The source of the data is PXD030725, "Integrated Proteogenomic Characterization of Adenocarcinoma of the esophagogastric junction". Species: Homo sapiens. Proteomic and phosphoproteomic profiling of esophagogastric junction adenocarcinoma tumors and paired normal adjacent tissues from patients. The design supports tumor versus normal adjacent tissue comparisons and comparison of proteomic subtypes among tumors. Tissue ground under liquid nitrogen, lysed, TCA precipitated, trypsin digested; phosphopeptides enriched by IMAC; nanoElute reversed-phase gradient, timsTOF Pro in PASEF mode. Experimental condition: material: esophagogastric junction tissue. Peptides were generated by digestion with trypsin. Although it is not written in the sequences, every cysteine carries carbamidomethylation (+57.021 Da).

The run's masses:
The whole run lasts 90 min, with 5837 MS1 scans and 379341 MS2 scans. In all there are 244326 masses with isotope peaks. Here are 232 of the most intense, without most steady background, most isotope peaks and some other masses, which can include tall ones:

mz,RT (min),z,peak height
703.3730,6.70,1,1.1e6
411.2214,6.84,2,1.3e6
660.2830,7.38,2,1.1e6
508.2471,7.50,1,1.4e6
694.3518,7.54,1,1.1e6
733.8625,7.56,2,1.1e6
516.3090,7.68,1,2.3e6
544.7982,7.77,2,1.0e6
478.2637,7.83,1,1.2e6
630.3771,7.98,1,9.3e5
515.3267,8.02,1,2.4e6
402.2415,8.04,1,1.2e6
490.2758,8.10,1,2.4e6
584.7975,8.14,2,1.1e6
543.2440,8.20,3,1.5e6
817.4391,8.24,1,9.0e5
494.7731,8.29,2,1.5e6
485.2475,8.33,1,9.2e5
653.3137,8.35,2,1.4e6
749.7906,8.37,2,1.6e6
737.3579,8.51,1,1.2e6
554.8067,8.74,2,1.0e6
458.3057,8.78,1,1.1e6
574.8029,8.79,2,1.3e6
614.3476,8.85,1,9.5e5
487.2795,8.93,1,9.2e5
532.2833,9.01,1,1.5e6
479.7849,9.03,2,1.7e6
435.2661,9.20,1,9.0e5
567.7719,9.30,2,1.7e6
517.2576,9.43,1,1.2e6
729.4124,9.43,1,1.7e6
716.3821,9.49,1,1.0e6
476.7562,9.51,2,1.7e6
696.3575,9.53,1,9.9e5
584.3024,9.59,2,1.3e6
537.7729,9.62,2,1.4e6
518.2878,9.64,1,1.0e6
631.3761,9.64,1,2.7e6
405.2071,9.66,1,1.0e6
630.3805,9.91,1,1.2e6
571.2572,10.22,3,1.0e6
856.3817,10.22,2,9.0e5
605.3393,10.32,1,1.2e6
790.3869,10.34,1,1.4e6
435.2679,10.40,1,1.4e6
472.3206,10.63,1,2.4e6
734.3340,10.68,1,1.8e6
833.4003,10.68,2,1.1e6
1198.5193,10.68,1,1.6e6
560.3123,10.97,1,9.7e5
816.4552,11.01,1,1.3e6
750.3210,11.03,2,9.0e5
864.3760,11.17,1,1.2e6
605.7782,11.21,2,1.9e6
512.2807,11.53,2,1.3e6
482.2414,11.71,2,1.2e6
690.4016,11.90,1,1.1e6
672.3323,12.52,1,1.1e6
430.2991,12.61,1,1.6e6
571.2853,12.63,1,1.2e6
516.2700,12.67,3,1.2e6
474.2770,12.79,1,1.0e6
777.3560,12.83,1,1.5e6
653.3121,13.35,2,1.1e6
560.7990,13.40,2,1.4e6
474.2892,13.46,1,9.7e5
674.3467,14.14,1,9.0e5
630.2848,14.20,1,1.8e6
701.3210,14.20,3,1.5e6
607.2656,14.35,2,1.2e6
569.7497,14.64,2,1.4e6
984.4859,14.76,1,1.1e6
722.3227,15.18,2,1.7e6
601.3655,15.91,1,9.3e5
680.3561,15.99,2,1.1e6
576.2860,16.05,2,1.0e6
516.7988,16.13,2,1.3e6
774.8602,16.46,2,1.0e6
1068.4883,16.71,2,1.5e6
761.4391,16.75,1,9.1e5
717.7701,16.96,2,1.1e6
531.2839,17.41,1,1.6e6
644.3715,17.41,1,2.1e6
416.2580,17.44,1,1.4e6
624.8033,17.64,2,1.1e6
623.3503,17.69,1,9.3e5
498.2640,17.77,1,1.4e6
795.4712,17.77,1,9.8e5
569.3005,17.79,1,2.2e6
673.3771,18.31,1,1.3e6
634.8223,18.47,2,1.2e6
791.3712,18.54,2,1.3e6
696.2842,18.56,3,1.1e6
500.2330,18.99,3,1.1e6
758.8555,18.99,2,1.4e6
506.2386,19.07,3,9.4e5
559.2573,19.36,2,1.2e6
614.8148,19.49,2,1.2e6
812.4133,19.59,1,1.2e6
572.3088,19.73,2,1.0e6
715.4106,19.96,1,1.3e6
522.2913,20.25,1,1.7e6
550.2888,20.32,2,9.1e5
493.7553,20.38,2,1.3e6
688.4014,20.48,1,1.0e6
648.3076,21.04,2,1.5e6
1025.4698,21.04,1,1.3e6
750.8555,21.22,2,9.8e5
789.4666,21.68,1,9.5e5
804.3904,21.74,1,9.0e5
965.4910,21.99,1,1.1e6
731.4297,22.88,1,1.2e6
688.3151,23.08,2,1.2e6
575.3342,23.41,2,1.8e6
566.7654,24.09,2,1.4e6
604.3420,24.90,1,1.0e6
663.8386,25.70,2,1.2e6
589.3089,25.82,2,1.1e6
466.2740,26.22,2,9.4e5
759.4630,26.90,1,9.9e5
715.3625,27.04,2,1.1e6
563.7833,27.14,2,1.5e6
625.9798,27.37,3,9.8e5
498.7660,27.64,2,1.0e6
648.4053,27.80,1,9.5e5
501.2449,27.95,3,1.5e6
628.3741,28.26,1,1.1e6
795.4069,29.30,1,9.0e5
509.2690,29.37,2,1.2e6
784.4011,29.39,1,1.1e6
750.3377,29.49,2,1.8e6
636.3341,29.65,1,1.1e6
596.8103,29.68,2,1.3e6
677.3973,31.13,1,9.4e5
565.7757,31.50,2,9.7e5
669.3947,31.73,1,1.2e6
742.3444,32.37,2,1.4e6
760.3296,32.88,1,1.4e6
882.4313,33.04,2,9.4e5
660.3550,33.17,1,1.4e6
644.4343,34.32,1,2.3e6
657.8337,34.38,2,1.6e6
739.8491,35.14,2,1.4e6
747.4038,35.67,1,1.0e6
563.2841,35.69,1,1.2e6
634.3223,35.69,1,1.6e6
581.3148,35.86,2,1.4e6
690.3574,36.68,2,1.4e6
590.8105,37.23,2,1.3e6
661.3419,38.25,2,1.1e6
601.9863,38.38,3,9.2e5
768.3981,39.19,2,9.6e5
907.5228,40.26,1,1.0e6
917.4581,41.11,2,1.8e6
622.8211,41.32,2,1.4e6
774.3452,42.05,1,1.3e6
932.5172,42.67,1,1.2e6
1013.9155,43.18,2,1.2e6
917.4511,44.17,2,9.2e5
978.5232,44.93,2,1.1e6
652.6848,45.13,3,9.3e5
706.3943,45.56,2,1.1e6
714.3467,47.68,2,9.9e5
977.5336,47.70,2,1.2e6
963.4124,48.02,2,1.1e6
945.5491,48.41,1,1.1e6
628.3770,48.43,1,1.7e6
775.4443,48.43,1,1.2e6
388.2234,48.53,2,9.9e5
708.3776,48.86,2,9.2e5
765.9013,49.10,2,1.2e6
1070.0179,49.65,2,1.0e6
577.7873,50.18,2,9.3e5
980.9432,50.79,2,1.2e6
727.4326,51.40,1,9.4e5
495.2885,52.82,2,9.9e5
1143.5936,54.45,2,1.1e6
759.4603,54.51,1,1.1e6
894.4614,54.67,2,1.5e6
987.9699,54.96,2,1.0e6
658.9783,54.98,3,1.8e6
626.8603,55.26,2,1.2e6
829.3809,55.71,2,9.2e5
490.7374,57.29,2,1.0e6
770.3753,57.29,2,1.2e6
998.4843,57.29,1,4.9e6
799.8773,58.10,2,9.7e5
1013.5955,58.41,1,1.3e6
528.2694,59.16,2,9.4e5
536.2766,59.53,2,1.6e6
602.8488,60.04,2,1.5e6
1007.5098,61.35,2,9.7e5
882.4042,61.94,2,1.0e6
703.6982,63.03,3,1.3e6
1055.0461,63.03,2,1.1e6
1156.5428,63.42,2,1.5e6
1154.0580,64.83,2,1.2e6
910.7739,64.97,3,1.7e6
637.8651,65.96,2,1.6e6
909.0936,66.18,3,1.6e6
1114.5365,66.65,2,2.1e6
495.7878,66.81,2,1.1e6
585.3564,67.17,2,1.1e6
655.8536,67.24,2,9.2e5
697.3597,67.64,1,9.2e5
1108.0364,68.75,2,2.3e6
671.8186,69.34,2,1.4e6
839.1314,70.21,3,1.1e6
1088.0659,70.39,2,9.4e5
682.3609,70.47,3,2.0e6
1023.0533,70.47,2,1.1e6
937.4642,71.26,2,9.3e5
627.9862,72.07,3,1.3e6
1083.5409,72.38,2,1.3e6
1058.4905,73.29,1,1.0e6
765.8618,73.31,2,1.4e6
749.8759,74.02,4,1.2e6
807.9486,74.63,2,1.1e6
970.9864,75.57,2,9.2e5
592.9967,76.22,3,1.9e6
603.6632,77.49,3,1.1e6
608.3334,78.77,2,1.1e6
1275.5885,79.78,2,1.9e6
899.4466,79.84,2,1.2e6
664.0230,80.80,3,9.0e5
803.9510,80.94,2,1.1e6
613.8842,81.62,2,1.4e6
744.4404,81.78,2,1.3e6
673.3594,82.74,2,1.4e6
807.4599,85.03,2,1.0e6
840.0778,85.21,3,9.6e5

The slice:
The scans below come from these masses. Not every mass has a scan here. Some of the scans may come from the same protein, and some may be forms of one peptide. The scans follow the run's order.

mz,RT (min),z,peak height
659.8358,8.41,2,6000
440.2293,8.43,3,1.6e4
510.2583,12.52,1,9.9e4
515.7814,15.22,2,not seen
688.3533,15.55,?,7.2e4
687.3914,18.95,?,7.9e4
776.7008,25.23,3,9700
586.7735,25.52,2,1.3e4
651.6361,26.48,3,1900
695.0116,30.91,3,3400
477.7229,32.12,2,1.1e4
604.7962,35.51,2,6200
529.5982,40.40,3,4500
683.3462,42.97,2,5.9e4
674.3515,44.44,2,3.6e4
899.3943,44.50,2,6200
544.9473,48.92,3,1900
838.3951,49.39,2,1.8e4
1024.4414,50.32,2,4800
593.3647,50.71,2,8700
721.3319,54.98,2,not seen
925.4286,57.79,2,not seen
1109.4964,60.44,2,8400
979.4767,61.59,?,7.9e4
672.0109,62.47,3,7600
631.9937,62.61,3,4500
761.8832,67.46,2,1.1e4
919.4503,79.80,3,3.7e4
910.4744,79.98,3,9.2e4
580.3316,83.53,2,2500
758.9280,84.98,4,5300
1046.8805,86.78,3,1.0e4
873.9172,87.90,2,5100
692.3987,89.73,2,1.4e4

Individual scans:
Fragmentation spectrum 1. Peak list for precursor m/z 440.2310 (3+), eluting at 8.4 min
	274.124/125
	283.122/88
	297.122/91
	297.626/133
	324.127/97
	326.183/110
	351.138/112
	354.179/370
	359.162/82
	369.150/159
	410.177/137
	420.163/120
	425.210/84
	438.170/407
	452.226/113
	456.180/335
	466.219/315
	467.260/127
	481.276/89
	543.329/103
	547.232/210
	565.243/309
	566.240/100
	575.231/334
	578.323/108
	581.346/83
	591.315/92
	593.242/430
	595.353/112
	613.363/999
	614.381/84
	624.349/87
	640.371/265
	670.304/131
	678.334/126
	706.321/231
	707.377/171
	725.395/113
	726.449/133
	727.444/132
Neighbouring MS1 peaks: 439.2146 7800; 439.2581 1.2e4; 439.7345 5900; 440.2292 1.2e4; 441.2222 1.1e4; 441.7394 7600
Suggested sequence: HSGSSHLPQQLK (prob. 99%)
Protein: TLE family member 5 (TLE5, Q08117)
Labelled peaks: 297.122 b6²⁺; 351.138 b4-H2O; 369.150 b4; 425.210 int SSHL; 438.170 b5-H2O; 456.180 b5; 466.219 b9²⁺; 467.260 y8-NH3²⁺; 565.243 a6; 575.231 b6-H2O; 591.315 y11²⁺; 593.242 b6; 613.363 y5; 706.321 b7; 726.449 y6

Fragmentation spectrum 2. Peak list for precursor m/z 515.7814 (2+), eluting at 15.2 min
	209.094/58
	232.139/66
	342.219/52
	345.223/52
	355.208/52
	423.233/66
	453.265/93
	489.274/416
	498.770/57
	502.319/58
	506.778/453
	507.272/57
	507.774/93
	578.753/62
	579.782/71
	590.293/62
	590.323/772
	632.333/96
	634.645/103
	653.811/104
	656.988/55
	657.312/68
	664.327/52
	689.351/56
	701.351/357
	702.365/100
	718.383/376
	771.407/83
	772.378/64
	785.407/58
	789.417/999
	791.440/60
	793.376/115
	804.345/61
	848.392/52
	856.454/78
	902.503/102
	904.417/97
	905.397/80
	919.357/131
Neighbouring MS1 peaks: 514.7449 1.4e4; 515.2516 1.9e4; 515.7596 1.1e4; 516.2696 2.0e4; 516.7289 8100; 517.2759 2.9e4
Suggested sequence: QLAQTGSLGR (prob. 99%)
Protein: SH3 domain-binding protein 1 (SH3BP1, Q9Y3L3)
Labelled peaks: 232.139 y2; 345.223 y3; 423.233 b4-H2O; 489.274 y5; 506.778 prec-H2O²⁺; 507.272 prec-NH3²⁺; 590.323 y6; 701.351 y7-NH3; 718.383 y7; 771.407 y8-H2O; 789.417 y8; 856.454 b9; 902.503 y9

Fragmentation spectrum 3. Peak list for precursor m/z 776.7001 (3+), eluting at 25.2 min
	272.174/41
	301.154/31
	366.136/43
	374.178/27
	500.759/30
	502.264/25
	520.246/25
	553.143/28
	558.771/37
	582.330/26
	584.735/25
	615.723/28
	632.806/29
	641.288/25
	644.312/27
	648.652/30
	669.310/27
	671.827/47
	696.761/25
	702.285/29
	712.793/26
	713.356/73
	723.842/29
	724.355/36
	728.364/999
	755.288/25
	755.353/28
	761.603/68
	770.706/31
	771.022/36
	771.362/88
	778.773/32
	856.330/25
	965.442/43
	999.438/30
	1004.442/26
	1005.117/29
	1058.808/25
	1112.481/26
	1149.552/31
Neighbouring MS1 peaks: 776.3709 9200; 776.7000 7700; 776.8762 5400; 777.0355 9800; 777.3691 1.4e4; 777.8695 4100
Suggested sequence: unassigned

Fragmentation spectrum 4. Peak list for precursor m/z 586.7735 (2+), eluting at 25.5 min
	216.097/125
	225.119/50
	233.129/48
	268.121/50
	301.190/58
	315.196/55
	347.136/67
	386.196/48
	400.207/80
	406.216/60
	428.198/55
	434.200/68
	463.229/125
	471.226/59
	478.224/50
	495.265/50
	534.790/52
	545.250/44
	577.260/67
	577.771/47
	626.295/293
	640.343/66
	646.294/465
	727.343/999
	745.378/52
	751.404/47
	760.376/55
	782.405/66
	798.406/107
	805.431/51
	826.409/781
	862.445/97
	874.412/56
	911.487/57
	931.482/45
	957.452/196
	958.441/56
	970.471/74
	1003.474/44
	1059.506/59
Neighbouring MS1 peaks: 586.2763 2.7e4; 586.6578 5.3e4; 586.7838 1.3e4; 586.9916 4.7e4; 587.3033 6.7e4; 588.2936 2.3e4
Suggested sequence: GGTMVTYGGMAK (prob. 99%)
Protein: Enoyl-[acyl-carrier-protein] reductase, mitochondrial (MECR, Q9BV79)
Labelled peaks: 216.097 b3; 347.136 b4; 406.216 y4; 428.198 b5-H2O; 463.229 y5; 577.771 prec-H2O²⁺; 626.295 y6; 727.343 y7; 826.409 y8; 957.452 y9

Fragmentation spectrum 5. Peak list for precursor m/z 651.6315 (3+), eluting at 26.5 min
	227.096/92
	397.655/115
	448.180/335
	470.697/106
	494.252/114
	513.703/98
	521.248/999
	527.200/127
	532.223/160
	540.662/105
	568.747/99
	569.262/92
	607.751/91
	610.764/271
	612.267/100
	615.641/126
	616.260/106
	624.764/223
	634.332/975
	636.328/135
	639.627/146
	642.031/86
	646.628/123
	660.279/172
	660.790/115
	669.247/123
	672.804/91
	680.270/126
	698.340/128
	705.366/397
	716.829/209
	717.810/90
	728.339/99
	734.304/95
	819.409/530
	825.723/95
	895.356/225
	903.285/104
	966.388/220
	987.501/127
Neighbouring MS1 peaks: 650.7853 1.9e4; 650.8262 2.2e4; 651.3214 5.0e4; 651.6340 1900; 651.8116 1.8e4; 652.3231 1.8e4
Suggested sequence: TMHCHLDAPANAISVCR (prob. 90%)
Protein: GATOR2 complex protein WDR24 (WDR24, Q96S15)
Labelled peaks: 448.180 b7²⁺; 494.252 y9²⁺; 521.248 y4; 532.223 b9²⁺; 624.764 b11²⁺; 634.332 y5; 660.279 b12²⁺; 705.366 y6; 716.829 b13²⁺; 819.409 y7; 895.356 b7; 966.388 b8; 987.501 y9

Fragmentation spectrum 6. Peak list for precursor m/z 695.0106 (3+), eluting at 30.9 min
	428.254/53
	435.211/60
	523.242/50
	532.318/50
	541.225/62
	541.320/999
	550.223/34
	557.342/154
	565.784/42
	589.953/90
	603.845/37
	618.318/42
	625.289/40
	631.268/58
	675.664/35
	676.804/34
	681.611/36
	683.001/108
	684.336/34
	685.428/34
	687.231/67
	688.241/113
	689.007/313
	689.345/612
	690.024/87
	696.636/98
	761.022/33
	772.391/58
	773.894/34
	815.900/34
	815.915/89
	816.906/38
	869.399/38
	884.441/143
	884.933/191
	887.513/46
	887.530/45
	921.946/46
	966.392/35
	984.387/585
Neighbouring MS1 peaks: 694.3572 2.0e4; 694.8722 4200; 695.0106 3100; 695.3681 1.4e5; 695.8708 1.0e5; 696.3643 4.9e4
Suggested sequence: WLHSM(+15.99)TDDPPTTKPLTAR (prob. 65%); W(+15.99)LHSMTDDPPTTKPLTAR (prob. 25%)
Too few site-determining ions to place the modification firmly.
Protein: NADH dehydrogenase [ubiquinone] 1 alpha subcomplex subunit 12 (NDUFA12, Q9UI09)
Labelled peaks (top candidate): 532.318 y10-H2O²⁺; 541.225 b9-H2O²⁺; 541.320 y10²⁺; 550.223 b9²⁺; 557.342 y5; 685.428 y6; 689.007 prec-H2O³⁺; 689.345 prec-NH3³⁺; 887.530 y8; 984.387 b8-H2O

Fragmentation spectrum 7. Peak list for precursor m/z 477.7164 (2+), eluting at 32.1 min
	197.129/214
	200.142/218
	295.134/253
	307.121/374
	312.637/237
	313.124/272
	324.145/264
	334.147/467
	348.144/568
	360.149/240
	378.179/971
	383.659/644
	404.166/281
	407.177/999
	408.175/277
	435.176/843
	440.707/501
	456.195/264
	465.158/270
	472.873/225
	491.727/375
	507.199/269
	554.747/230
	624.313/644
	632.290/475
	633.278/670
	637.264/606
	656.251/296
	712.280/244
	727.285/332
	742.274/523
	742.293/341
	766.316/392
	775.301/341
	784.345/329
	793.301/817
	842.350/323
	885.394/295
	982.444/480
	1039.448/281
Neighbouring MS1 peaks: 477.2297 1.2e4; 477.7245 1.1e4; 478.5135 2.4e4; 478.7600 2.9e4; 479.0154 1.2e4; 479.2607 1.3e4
Suggested sequence: unknown
Some peaks fit a peptide that may have been co-isolated: QWHPTCFVCAK/3 at m/z 478.55, with 378.179 y3; 624.313 y5; 784.345 y6; 885.394 y7; 982.444 y8

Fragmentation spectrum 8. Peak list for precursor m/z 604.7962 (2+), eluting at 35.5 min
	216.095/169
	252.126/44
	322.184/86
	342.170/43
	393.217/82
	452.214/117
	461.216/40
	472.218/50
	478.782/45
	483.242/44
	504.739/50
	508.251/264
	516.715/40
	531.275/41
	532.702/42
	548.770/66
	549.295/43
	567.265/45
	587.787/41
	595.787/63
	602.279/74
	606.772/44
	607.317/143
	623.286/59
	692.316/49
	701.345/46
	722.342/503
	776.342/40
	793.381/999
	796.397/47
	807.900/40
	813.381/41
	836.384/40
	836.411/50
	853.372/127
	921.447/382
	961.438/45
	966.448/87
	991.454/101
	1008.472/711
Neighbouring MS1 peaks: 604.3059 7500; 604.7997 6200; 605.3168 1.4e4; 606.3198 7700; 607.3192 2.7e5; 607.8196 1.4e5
Suggested sequence: SLSQADVDAFR (prob. 99%)
Protein: Isoform 3 of Cysteine--tRNA ligase, cytoplasmic (CARS1, P49589-3)
Labelled peaks: 216.095 int SQ; 322.184 y2; 393.217 y3; 452.214 y8-H2O²⁺; 461.216 y8²⁺; 504.739 y9²⁺; 508.251 y4; 595.787 prec-H2O²⁺; 602.279 b6; 607.317 y5; 701.345 b7; 722.342 y6; 776.342 y7-NH3; 793.381 y7; 921.447 y8; 991.454 y9-NH3; 1008.472 y9

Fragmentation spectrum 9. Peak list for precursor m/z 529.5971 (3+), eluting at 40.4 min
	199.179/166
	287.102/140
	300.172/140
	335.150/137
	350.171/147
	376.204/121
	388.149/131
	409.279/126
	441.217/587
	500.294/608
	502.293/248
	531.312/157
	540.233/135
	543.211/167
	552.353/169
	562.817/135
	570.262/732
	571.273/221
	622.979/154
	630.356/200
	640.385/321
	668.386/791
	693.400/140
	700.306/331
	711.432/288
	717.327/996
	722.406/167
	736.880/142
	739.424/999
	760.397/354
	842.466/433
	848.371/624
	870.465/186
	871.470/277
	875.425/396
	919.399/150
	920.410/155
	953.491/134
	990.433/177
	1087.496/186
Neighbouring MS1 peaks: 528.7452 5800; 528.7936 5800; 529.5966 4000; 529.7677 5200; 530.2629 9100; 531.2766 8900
Suggested sequence: RPFVPAAMFEEHR (prob. 99%)
Protein: GATOR2 complex protein WDR24 (WDR24, Q96S15)
Labelled peaks: 441.217 y3; 500.294 b4; 570.262 y4; 668.386 b6; 700.306 y5-NH3; 711.432 a7; 717.327 y5; 722.406 b7-NH3; 739.424 b7; 842.466 a8; 848.371 y6; 870.465 b8; 919.399 y7; 920.410 y7 13C; 990.433 y8; 1087.496 y9

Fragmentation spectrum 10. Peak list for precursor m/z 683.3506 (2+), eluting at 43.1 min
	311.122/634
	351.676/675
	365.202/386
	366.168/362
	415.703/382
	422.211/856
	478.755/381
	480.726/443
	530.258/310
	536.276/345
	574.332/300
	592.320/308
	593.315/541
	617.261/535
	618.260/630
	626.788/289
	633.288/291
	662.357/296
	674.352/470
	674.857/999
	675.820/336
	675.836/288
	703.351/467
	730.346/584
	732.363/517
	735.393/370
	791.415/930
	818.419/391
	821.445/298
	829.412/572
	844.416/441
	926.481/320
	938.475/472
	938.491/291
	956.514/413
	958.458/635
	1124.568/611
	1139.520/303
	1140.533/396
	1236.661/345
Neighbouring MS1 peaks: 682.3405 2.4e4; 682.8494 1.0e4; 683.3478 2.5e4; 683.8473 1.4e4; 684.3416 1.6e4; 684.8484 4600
Suggested sequence: LLPHMHNIVEY (prob. 99%)
Protein: Transportin-1 (TNPO1, Q92973)
Labelled peaks: 311.122 y2; 365.202 b6²⁺; 422.211 b7²⁺; 478.755 b8²⁺; 592.320 b5; 674.352 prec-H2O²⁺; 938.491 b8-H2O; 956.514 b8; 1139.520 y9; 1140.533 y9 13C

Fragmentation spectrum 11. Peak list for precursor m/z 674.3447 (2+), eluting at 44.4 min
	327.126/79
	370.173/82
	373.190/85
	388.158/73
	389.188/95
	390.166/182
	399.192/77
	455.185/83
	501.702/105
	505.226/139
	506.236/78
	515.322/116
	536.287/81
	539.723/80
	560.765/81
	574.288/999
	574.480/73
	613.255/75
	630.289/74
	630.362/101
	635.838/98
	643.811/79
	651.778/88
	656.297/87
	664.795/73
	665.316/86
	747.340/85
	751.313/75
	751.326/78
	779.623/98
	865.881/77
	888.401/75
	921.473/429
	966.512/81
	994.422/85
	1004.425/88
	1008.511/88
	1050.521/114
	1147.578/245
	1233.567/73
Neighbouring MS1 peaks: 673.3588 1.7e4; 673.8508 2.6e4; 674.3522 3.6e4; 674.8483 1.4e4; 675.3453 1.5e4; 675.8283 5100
Suggested sequence: SIPEYQDINLR (prob. 99%)
Protein: Biotin--protein ligase (HLCS, P50747)
Labelled peaks: 390.166 int PEY; 515.322 y4; 574.288 y9²⁺; 630.362 y5; 921.473 y7; 1050.521 y8; 1147.578 y9

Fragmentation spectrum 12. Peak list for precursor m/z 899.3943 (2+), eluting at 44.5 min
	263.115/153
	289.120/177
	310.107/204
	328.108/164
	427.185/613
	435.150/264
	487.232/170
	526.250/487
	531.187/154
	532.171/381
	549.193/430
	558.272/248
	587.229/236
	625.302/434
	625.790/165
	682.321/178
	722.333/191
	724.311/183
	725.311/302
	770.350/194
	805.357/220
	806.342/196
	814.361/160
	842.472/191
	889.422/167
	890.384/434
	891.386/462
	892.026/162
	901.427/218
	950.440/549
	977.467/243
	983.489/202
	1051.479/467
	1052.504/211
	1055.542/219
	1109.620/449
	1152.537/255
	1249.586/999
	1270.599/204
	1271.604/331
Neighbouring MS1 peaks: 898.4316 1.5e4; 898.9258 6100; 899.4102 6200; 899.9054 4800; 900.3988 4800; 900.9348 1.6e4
Suggested sequence: STMDNPTTTQYASLMH (prob. 99%)
Protein: Dynein light chain roadblock-type 1 (DYNLRB1, Q9NP97)
Labelled peaks: 435.150 b4; 487.232 y4; 526.250 y9²⁺; 531.187 b5-H2O; 532.171 b5-NH3; 549.193 b5; 558.272 y5; 625.302 y11²⁺; 682.321 y12²⁺; 805.357 y14²⁺; 890.384 prec-H2O²⁺; 950.440 y8; 1051.479 y9; 1152.537 y10; 1249.586 y11

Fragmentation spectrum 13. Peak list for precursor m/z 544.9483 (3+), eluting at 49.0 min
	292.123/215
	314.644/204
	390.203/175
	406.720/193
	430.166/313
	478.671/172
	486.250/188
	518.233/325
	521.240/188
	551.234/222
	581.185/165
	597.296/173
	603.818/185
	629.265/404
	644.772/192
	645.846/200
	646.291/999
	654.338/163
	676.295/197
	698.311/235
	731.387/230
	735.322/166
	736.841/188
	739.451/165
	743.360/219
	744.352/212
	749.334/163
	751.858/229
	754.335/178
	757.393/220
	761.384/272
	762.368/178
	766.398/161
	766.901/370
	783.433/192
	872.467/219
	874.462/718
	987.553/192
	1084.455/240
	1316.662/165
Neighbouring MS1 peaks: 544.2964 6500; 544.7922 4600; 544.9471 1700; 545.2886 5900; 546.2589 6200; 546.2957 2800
Suggested sequence: IKDEFQLLQAQYH (prob. 90%)
Protein: TLE family member 5 (TLE5, Q08117)
Labelled peaks: 430.166 y3-NH3; 486.250 b4; 518.233 y4; 629.265 y5-NH3; 646.291 y5; 743.360 b6-H2O; 744.352 b6-NH3; 751.858 y12-NH3²⁺; 761.384 b6; 872.467 y7; 874.462 b7; 987.553 b8

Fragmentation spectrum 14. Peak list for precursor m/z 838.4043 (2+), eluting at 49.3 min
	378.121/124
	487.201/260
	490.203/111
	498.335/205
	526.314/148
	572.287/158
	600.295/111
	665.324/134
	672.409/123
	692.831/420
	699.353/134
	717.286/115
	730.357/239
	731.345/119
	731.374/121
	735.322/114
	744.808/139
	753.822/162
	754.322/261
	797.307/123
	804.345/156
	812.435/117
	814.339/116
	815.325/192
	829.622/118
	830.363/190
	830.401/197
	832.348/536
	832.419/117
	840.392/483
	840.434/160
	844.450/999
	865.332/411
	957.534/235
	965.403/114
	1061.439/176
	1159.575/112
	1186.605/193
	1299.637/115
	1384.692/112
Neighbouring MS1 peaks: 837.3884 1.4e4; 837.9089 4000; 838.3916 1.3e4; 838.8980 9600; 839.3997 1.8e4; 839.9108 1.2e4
Suggested sequence: SECLN(+0.98)NIGDSSPLIR (prob. 75%); SECLNN(+0.98)IGDSSPLIR (prob. 15%)
Too few site-determining ions to place the modification firmly.
Protein: Transportin-1 (TNPO1, Q92973)
Labelled peaks (top candidate): 490.203 b4; 498.335 y4; 672.409 y6; 730.357 y13²⁺; 814.339 b7-H2O; 815.325 b7-NH3; 832.348 b7; 844.450 y8; 957.534 y9; 1186.605 y11

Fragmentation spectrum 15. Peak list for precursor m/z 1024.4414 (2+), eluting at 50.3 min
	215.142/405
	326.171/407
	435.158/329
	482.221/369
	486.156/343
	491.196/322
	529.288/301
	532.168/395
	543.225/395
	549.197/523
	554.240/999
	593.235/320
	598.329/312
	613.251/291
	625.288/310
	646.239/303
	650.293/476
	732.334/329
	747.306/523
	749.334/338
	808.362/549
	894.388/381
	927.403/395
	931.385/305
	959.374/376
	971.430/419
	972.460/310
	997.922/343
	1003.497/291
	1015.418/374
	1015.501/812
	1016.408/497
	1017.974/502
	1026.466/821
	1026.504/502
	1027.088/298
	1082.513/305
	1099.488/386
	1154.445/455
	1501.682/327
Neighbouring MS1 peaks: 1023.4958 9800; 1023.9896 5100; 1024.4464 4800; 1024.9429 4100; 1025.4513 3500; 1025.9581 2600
Relative to scan 12, the neutral mass is about 250.09 Da heavier. Shared peaks include that scan's b4 and b5. Moved by the same mass: scan 12's y5 to 808.362 (y7 here).
Suggested sequence: STMDNPTTTQYASLM(+15.99)HSF (prob. 90%)
Protein: Dynein light chain roadblock-type 1 (DYNLRB1, Q9NP97)
Labelled peaks: 435.158 b4; 532.168 b5-NH3; 549.197 b5; 646.239 b6; 650.293 y5; 747.306 b7; 808.362 y7; 931.385 b9-H2O; 971.430 y8; 1015.418 prec-H2O²⁺; 1099.488 y9

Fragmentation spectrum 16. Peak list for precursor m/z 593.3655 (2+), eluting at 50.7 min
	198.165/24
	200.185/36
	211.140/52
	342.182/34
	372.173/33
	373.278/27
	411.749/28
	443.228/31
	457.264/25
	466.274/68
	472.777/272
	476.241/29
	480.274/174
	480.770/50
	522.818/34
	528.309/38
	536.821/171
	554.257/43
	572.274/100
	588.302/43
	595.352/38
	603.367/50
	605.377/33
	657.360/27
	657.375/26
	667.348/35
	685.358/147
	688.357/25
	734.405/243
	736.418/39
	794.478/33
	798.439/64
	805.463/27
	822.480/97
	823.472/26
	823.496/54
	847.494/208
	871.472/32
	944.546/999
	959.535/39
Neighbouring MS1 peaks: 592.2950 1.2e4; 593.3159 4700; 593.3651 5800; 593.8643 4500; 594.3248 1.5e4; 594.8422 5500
Suggested sequence: LKPLMTELLK (prob. 99%)
Protein: Transportin-1 (TNPO1, Q92973) (or a close relative)
Labelled peaks: 342.182 int PLM; 373.278 y3; 443.228 int PLMT; 457.264 int TELL; 472.777 y8²⁺; 528.309 y9-NH3²⁺; 536.821 y9²⁺; 572.274 int PLMTE; 603.367 y5; 685.358 int PLMTEL; 734.405 y6; 847.494 y7; 944.546 y8

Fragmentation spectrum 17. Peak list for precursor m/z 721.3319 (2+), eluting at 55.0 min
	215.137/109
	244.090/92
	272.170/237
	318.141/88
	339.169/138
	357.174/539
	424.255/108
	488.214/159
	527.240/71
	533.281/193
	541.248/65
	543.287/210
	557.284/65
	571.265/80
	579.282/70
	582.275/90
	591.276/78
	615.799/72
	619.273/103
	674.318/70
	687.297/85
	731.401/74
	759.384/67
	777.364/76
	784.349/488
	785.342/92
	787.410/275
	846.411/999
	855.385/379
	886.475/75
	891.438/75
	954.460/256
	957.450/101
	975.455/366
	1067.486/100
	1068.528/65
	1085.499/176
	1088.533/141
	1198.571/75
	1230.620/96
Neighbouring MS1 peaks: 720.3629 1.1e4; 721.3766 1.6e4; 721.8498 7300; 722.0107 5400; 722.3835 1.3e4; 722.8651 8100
Suggested sequence: NEIMVAPDKDYF (prob. 99%)
Protein: Dynein light chain roadblock-type 1 (DYNLRB1, Q9NP97)
Labelled peaks: 244.090 b2; 339.169 b3-H2O; 357.174 b3; 488.214 b4; 591.276 y10-NH3²⁺; 619.273 int PDKDY; 687.297 y5; 784.349 y6; 855.385 y7; 954.460 y8; 1067.486 y9-H2O; 1085.499 y9; 1198.571 y10

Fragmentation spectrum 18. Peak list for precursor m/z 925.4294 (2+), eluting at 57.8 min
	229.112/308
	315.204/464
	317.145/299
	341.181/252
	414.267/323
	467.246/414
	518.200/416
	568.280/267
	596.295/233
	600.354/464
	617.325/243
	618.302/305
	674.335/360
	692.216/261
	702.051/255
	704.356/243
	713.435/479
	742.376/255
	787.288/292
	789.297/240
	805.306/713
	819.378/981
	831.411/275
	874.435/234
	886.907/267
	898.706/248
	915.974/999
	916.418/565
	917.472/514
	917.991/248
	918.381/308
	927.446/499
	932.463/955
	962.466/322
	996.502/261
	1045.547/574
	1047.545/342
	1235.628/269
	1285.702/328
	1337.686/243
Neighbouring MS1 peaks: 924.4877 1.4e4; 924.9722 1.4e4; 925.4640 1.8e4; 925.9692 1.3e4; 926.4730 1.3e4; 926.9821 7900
Suggested sequence: ICEDSAEILDSDVLDR (prob. 85%)
Protein: Transportin-1 (TNPO1, Q92973)
Labelled peaks: 518.200 b4; 617.325 y5; 704.356 y6; 787.288 b7-H2O; 805.306 b7; 819.378 y7; 916.418 prec-H2O²⁺; 918.381 b8; 932.463 y8; 1045.547 y9

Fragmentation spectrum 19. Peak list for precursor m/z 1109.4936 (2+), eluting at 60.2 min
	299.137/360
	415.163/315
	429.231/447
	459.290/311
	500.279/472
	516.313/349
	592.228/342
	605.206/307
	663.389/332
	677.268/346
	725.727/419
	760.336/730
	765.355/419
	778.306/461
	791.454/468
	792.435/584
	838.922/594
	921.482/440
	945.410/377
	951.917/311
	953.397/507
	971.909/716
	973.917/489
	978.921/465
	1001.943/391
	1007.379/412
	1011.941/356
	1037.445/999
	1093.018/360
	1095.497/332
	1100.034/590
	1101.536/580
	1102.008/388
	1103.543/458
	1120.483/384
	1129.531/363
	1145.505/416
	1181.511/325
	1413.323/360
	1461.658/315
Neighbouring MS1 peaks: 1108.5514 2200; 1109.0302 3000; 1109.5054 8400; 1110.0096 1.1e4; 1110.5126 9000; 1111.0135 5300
Suggested sequence: SLLDSEDYNTCEGAFGALQK (prob. 90%)
Protein: Transportin-1 (TNPO1, Q92973)
Labelled peaks: 429.231 b4; 459.290 y4; 516.313 y5; 663.389 y6; 760.336 b7; 791.454 y8; 1037.445 b9; 1120.483 b10-H2O

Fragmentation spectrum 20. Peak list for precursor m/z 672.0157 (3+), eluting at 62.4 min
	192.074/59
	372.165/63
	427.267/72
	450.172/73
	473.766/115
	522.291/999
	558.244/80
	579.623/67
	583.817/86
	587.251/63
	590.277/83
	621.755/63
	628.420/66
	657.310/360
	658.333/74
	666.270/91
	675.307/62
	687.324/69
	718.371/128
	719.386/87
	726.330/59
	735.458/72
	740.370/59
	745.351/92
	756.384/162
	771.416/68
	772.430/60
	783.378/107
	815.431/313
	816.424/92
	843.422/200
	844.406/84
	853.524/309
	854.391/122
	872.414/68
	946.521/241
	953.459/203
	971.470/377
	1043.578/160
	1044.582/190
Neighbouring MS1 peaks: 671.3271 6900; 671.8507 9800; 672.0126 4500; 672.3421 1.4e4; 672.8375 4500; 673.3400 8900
Suggested sequence: YAHWVVSQPPDTYLKPL (prob. 90%)
Protein: Transportin-1 (TNPO1, Q92973)
Labelled peaks: 372.165 b3; 473.766 y8²⁺; 522.291 y9²⁺; 558.244 b4; 590.277 int PDTYL; 657.310 b5; 718.371 int PDTYLK; 756.384 b6; 946.521 y8; 953.459 b8-H2O; 971.470 b8; 1043.578 y9; 1044.582 y9 13C

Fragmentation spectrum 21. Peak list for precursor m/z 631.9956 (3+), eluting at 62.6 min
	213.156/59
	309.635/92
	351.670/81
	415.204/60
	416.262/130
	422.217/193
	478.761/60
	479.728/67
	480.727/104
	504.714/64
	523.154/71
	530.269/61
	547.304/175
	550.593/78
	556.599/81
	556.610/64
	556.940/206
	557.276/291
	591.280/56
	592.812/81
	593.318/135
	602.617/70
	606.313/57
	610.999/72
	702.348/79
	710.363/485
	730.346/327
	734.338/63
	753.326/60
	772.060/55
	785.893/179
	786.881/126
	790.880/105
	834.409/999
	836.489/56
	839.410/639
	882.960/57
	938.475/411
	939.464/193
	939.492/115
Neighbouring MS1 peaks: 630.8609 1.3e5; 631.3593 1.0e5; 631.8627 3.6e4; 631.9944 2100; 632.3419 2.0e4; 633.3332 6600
Relative to scan 10, this peptide measures about 528.28 Da heavier. Shared peaks include that scan's b7²⁺ and b8²⁺. Shifted by that mass: scan 10's y2 to 839.410 (y6 here).
Suggested sequence: LLPHMHNIVEYMLQR (prob. 99%)
Protein: Transportin-1 (TNPO1, Q92973)
Labelled peaks: 416.262 y3; 422.217 b7²⁺; 478.761 b8²⁺; 530.269 y4-NH3; 547.304 y4; 556.610 y13³⁺; 592.812 b10²⁺; 710.363 y5; 730.346 int PHMHNI; 785.893 y12²⁺; 834.409 y13²⁺; 839.410 y6; 938.475 y7; 939.492 b8-NH3

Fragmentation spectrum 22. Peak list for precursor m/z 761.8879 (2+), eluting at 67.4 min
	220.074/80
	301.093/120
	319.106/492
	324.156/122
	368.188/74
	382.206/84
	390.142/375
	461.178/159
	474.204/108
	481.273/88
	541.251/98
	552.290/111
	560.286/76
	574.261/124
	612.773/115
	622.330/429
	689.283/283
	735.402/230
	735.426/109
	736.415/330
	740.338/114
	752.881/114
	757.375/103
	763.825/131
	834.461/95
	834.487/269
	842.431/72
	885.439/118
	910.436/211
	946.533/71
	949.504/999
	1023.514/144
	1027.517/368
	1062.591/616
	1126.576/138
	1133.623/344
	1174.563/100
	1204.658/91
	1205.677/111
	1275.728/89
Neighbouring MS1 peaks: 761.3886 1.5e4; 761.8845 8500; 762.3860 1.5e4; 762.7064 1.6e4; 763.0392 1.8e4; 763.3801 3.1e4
Suggested sequence: CSAAALDVLANVYR (prob. 99%)
Protein: Transportin-1 (TNPO1, Q92973)
Labelled peaks: 220.074 a2; 301.093 b3-H2O; 319.106 b3; 390.142 b4; 461.178 b5; 574.261 b6; 622.330 y5; 689.283 b7; 735.426 y6; 752.881 prec-H2O²⁺; 834.487 y7; 949.504 y8; 1062.591 y9; 1133.623 y10; 1204.658 y11

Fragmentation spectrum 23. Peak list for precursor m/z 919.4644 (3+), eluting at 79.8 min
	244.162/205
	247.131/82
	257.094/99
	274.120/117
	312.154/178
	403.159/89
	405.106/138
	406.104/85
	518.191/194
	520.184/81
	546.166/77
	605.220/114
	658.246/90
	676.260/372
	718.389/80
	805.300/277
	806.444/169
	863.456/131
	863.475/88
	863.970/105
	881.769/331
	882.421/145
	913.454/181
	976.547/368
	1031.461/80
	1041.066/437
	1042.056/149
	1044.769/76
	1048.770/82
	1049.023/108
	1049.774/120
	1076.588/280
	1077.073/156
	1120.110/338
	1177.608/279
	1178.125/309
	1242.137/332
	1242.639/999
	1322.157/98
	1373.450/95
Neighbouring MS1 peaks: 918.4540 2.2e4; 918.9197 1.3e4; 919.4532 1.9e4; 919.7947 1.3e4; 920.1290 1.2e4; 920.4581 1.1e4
Suggested sequence: ICEDSAEILDSDVLDRPLNIMIPK (prob. 90%)
Protein: Transportin-1 (TNPO1, Q92973)
Labelled peaks: 244.162 y2; 274.120 b2; 403.159 b3; 405.106 int CED; 518.191 b4; 605.220 b5; 658.246 b6-H2O; 676.260 b6; 805.300 b7; 863.456 y15²⁺; 881.769 y23³⁺; 913.454 prec-H2O³⁺; 976.547 y17²⁺; 1031.461 b9; 1041.066 y18²⁺; 1076.588 y19²⁺; 1120.110 y20²⁺; 1177.608 y21²⁺; 1242.137 y22²⁺; 1322.157 y23²⁺

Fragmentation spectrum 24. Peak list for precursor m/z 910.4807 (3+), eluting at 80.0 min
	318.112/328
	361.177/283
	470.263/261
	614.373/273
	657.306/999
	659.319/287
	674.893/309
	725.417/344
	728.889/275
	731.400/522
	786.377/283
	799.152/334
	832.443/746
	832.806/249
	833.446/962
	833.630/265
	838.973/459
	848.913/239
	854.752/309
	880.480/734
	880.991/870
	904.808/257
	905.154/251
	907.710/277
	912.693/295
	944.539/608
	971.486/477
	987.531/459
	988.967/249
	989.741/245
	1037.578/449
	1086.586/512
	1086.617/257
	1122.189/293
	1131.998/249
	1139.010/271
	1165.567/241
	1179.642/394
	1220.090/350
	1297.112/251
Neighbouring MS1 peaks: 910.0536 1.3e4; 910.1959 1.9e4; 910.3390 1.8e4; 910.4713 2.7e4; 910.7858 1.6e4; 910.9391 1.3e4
Suggested sequence: YAHWVVSQPPDTYLKPLMTELLK (prob. 90%)
Protein: Transportin-1 (TNPO1, Q92973)
Labelled peaks: 657.306 b5; 674.893 y11²⁺; 725.417 y12²⁺; 832.443 y21³⁺; 904.808 prec-NH3³⁺; 944.539 y8; 971.486 b8; 987.531 y17²⁺; 1086.617 y19²⁺; 1165.567 b10; 1179.642 y20²⁺

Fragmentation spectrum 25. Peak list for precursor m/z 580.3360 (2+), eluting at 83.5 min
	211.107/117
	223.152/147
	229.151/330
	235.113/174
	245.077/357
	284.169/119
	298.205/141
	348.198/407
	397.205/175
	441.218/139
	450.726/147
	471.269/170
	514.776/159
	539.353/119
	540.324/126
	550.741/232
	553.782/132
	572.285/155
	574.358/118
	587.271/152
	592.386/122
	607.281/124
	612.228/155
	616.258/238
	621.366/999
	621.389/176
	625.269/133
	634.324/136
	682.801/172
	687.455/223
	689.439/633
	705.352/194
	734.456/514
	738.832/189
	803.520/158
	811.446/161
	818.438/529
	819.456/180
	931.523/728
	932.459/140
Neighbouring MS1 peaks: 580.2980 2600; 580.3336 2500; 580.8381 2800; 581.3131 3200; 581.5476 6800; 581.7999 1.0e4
Suggested sequence: DELLPHILPL (prob. 99%)
Protein: Transportin-1 (TNPO1, Q92973)
Labelled peaks: 229.151 y2; 245.077 b2; 592.386 y5; 689.439 y6; 705.352 b6; 818.438 b7; 931.523 b8

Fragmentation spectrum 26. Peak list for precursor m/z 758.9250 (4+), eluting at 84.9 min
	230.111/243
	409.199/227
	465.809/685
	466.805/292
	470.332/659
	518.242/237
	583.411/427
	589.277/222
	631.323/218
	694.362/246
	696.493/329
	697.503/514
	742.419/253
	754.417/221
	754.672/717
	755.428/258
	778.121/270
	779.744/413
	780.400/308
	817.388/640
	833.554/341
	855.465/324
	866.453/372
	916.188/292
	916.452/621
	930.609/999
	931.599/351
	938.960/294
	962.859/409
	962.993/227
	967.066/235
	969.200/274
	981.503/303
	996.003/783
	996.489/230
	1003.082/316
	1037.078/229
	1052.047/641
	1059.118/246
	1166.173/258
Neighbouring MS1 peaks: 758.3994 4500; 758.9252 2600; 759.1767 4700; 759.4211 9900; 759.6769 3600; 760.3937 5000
Suggested sequence: KCSAAALDVLANVYRDELLPHILPLLK (prob. 99%)
Protein: Transportin-1 (TNPO1, Q92973)
Labelled peaks: 230.111 int SAA; 409.199 b8²⁺; 465.809 y8²⁺; 470.332 y4; 518.242 b5; 583.411 y5; 589.277 b6; 696.493 y6; 754.417 prec-H2O⁴⁺; 754.672 prec-NH3⁴⁺; 779.744 b21³⁺; 817.388 b8; 833.554 y7; 916.452 b9; 930.609 y8; 938.960 b17²⁺; 962.859 b26³⁺; 967.066 y16²⁺; 1052.047 b19²⁺; 1059.118 y18²⁺; 1166.173 y20²⁺

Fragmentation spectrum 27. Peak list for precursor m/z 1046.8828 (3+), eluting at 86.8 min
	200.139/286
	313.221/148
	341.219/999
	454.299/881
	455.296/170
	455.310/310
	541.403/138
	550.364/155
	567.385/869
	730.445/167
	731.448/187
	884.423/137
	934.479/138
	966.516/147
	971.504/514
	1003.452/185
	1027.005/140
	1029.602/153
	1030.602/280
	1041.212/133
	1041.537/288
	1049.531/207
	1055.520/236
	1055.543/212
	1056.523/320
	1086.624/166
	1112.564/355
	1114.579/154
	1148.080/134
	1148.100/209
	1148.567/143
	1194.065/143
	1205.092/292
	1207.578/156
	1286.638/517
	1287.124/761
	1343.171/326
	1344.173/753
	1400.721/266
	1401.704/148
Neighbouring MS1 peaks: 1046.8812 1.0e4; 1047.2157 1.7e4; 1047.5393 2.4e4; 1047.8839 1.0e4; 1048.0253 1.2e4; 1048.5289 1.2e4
Suggested sequence: NLLILYDAIGTLADSVGHHLNKPEYIQM (prob. 90%)
Protein: Transportin-1 (TNPO1, Q92973)
Labelled peaks: 200.139 a2; 313.221 a3; 341.219 b3; 454.299 b4; 550.364 b5-NH3; 567.385 b5; 730.445 b6; 884.423 y15²⁺; 1027.005 y18²⁺; 1029.602 b9; 1041.212 prec-NH3³⁺; 1055.520 y19²⁺; 1086.624 b10; 1205.092 y22²⁺; 1286.638 y23²⁺; 1343.171 y24²⁺

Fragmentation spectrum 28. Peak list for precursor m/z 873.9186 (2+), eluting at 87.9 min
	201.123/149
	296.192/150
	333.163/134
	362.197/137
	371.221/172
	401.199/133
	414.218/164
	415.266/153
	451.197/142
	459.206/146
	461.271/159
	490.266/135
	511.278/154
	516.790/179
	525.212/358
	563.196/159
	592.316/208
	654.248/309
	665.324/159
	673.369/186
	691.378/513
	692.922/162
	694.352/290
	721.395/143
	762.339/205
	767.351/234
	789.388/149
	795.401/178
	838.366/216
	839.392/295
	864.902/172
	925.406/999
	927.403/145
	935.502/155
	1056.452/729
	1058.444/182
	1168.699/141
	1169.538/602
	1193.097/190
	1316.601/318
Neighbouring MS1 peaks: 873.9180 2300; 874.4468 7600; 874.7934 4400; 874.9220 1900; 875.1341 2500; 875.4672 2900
Suggested sequence: MVVTFLMSALESMCK (prob. 99%)
Protein: General transcription factor II-I (GTF2I, P78347)
Labelled peaks: 201.123 int VT; 401.199 int SALE; 461.271 int VTFL; 525.212 y4; 654.248 y5; 673.369 b6-H2O; 691.378 b6; 767.351 y6; 838.366 y7; 864.902 prec-H2O²⁺; 925.406 y8; 1056.452 y9; 1169.538 y10; 1316.601 y11

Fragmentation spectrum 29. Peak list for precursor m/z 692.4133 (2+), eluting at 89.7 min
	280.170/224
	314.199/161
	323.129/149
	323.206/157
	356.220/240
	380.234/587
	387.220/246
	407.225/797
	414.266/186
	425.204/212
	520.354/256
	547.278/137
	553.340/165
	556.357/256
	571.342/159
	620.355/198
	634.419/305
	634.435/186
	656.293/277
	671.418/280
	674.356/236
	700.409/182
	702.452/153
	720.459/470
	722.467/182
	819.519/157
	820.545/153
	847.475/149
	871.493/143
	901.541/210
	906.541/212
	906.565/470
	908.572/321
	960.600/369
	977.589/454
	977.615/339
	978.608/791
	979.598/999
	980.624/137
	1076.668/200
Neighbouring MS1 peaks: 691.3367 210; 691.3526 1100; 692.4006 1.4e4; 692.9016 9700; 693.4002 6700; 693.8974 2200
Suggested sequence: (-17.03)-QPVVASVSLLIFK (prob. 99%)
Protein: Enoyl-[acyl-carrier-protein] reductase, mitochondrial (MECR, Q9BV79)
Labelled peaks: 280.170 a3; 387.220 int SVSL; 407.225 b4; 520.354 y4; 547.278 b6-H2O; 702.452 y6-H2O; 720.459 y6; 819.519 y7; 906.565 y8; 977.615 y9; 1076.668 y10

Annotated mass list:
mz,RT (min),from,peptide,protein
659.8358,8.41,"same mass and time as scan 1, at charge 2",HSGSSHLPQQLK,TLE5
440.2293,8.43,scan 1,HSGSSHLPQQLK,TLE5
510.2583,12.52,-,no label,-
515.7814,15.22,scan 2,QLAQTGSLGR,SH3BP1
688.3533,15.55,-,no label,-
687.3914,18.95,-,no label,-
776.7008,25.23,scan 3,no label,-
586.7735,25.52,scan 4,GGTMVTYGGMAK,MECR
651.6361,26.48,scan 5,TMHCHLDAPANAISVCR,WDR24
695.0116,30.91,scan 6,WLHSM(+15.99)TDDPPTTKPLTAR (site uncertain),NDUFA12
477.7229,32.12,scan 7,no label,-
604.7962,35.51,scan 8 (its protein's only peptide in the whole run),SLSQADVDAFR,CARS1 (rests on one peptide)
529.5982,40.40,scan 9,RPFVPAAMFEEHR,WDR24
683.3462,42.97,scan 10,LLPHMHNIVEY,TNPO1
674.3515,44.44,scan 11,SIPEYQDINLR,HLCS
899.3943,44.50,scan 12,STMDNPTTTQYASLMH,DYNLRB1
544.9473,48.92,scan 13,IKDEFQLLQAQYH,TLE5
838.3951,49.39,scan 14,SECLN(+0.98)NIGDSSPLIR (site uncertain),TNPO1
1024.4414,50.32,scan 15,STMDNPTTTQYASLM(+15.99)HSF,DYNLRB1
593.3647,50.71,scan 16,LKPLMTELLK,TNPO1 (or a close relative)
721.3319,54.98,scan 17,NEIMVAPDKDYF,DYNLRB1
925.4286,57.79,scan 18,ICEDSAEILDSDVLDR,TNPO1
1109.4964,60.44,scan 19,SLLDSEDYNTCEGAFGALQK,TNPO1
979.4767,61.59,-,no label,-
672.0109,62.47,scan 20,YAHWVVSQPPDTYLKPL,TNPO1
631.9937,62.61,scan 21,LLPHMHNIVEYMLQR,TNPO1
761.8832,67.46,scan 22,CSAAALDVLANVYR,TNPO1
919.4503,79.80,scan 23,ICEDSAEILDSDVLDRPLNIMIPK,TNPO1
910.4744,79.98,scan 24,YAHWVVSQPPDTYLKPLMTELLK,TNPO1
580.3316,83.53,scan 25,DELLPHILPL,TNPO1
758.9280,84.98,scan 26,KCSAAALDVLANVYRDELLPHILPLLK,TNPO1
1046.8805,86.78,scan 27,NLLILYDAIGTLADSVGHHLNKPEYIQM,TNPO1
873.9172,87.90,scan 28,MVVTFLMSALESMCK,GTF2I
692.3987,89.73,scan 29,(-17.03)-QPVVASVSLLIFK,MECR

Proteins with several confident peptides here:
- Scans 1 and 13: 2 peptides of TLE family member 5 (TLE5, Q08117). These scans cover residues 8-19 and 29-41 of its 197 residues.
- Scans 4 and 29: 2 peptides of Enoyl-[acyl-carrier-protein] reductase, mitochondrial (MECR, Q9BV79). These scans cover residues 279-303 of its 373 residues.
- Scans 5 and 9: 2 peptides of GATOR2 complex protein WDR24 (WDR24, Q96S15). These scans cover residues 20-36 and 285-297 of its 790 residues.
- Scans 10, 14, 16, 18, 19, 20, 21, 22, 23, 24, 25, 26 and 27: 13 peptides of Transportin-1 (TNPO1, Q92973). These scans cover residues 101-115, 143-186, 258-272, 385-411, 473-495 and 545-572 of its 898 residues. 1 of the peptides could also come from a close relative.
- Scans 12, 15 and 17: 3 peptides of Dynein light chain roadblock-type 1 (DYNLRB1, Q9NP97). These scans cover residues 32-49 and 76-87 of its 96 residues.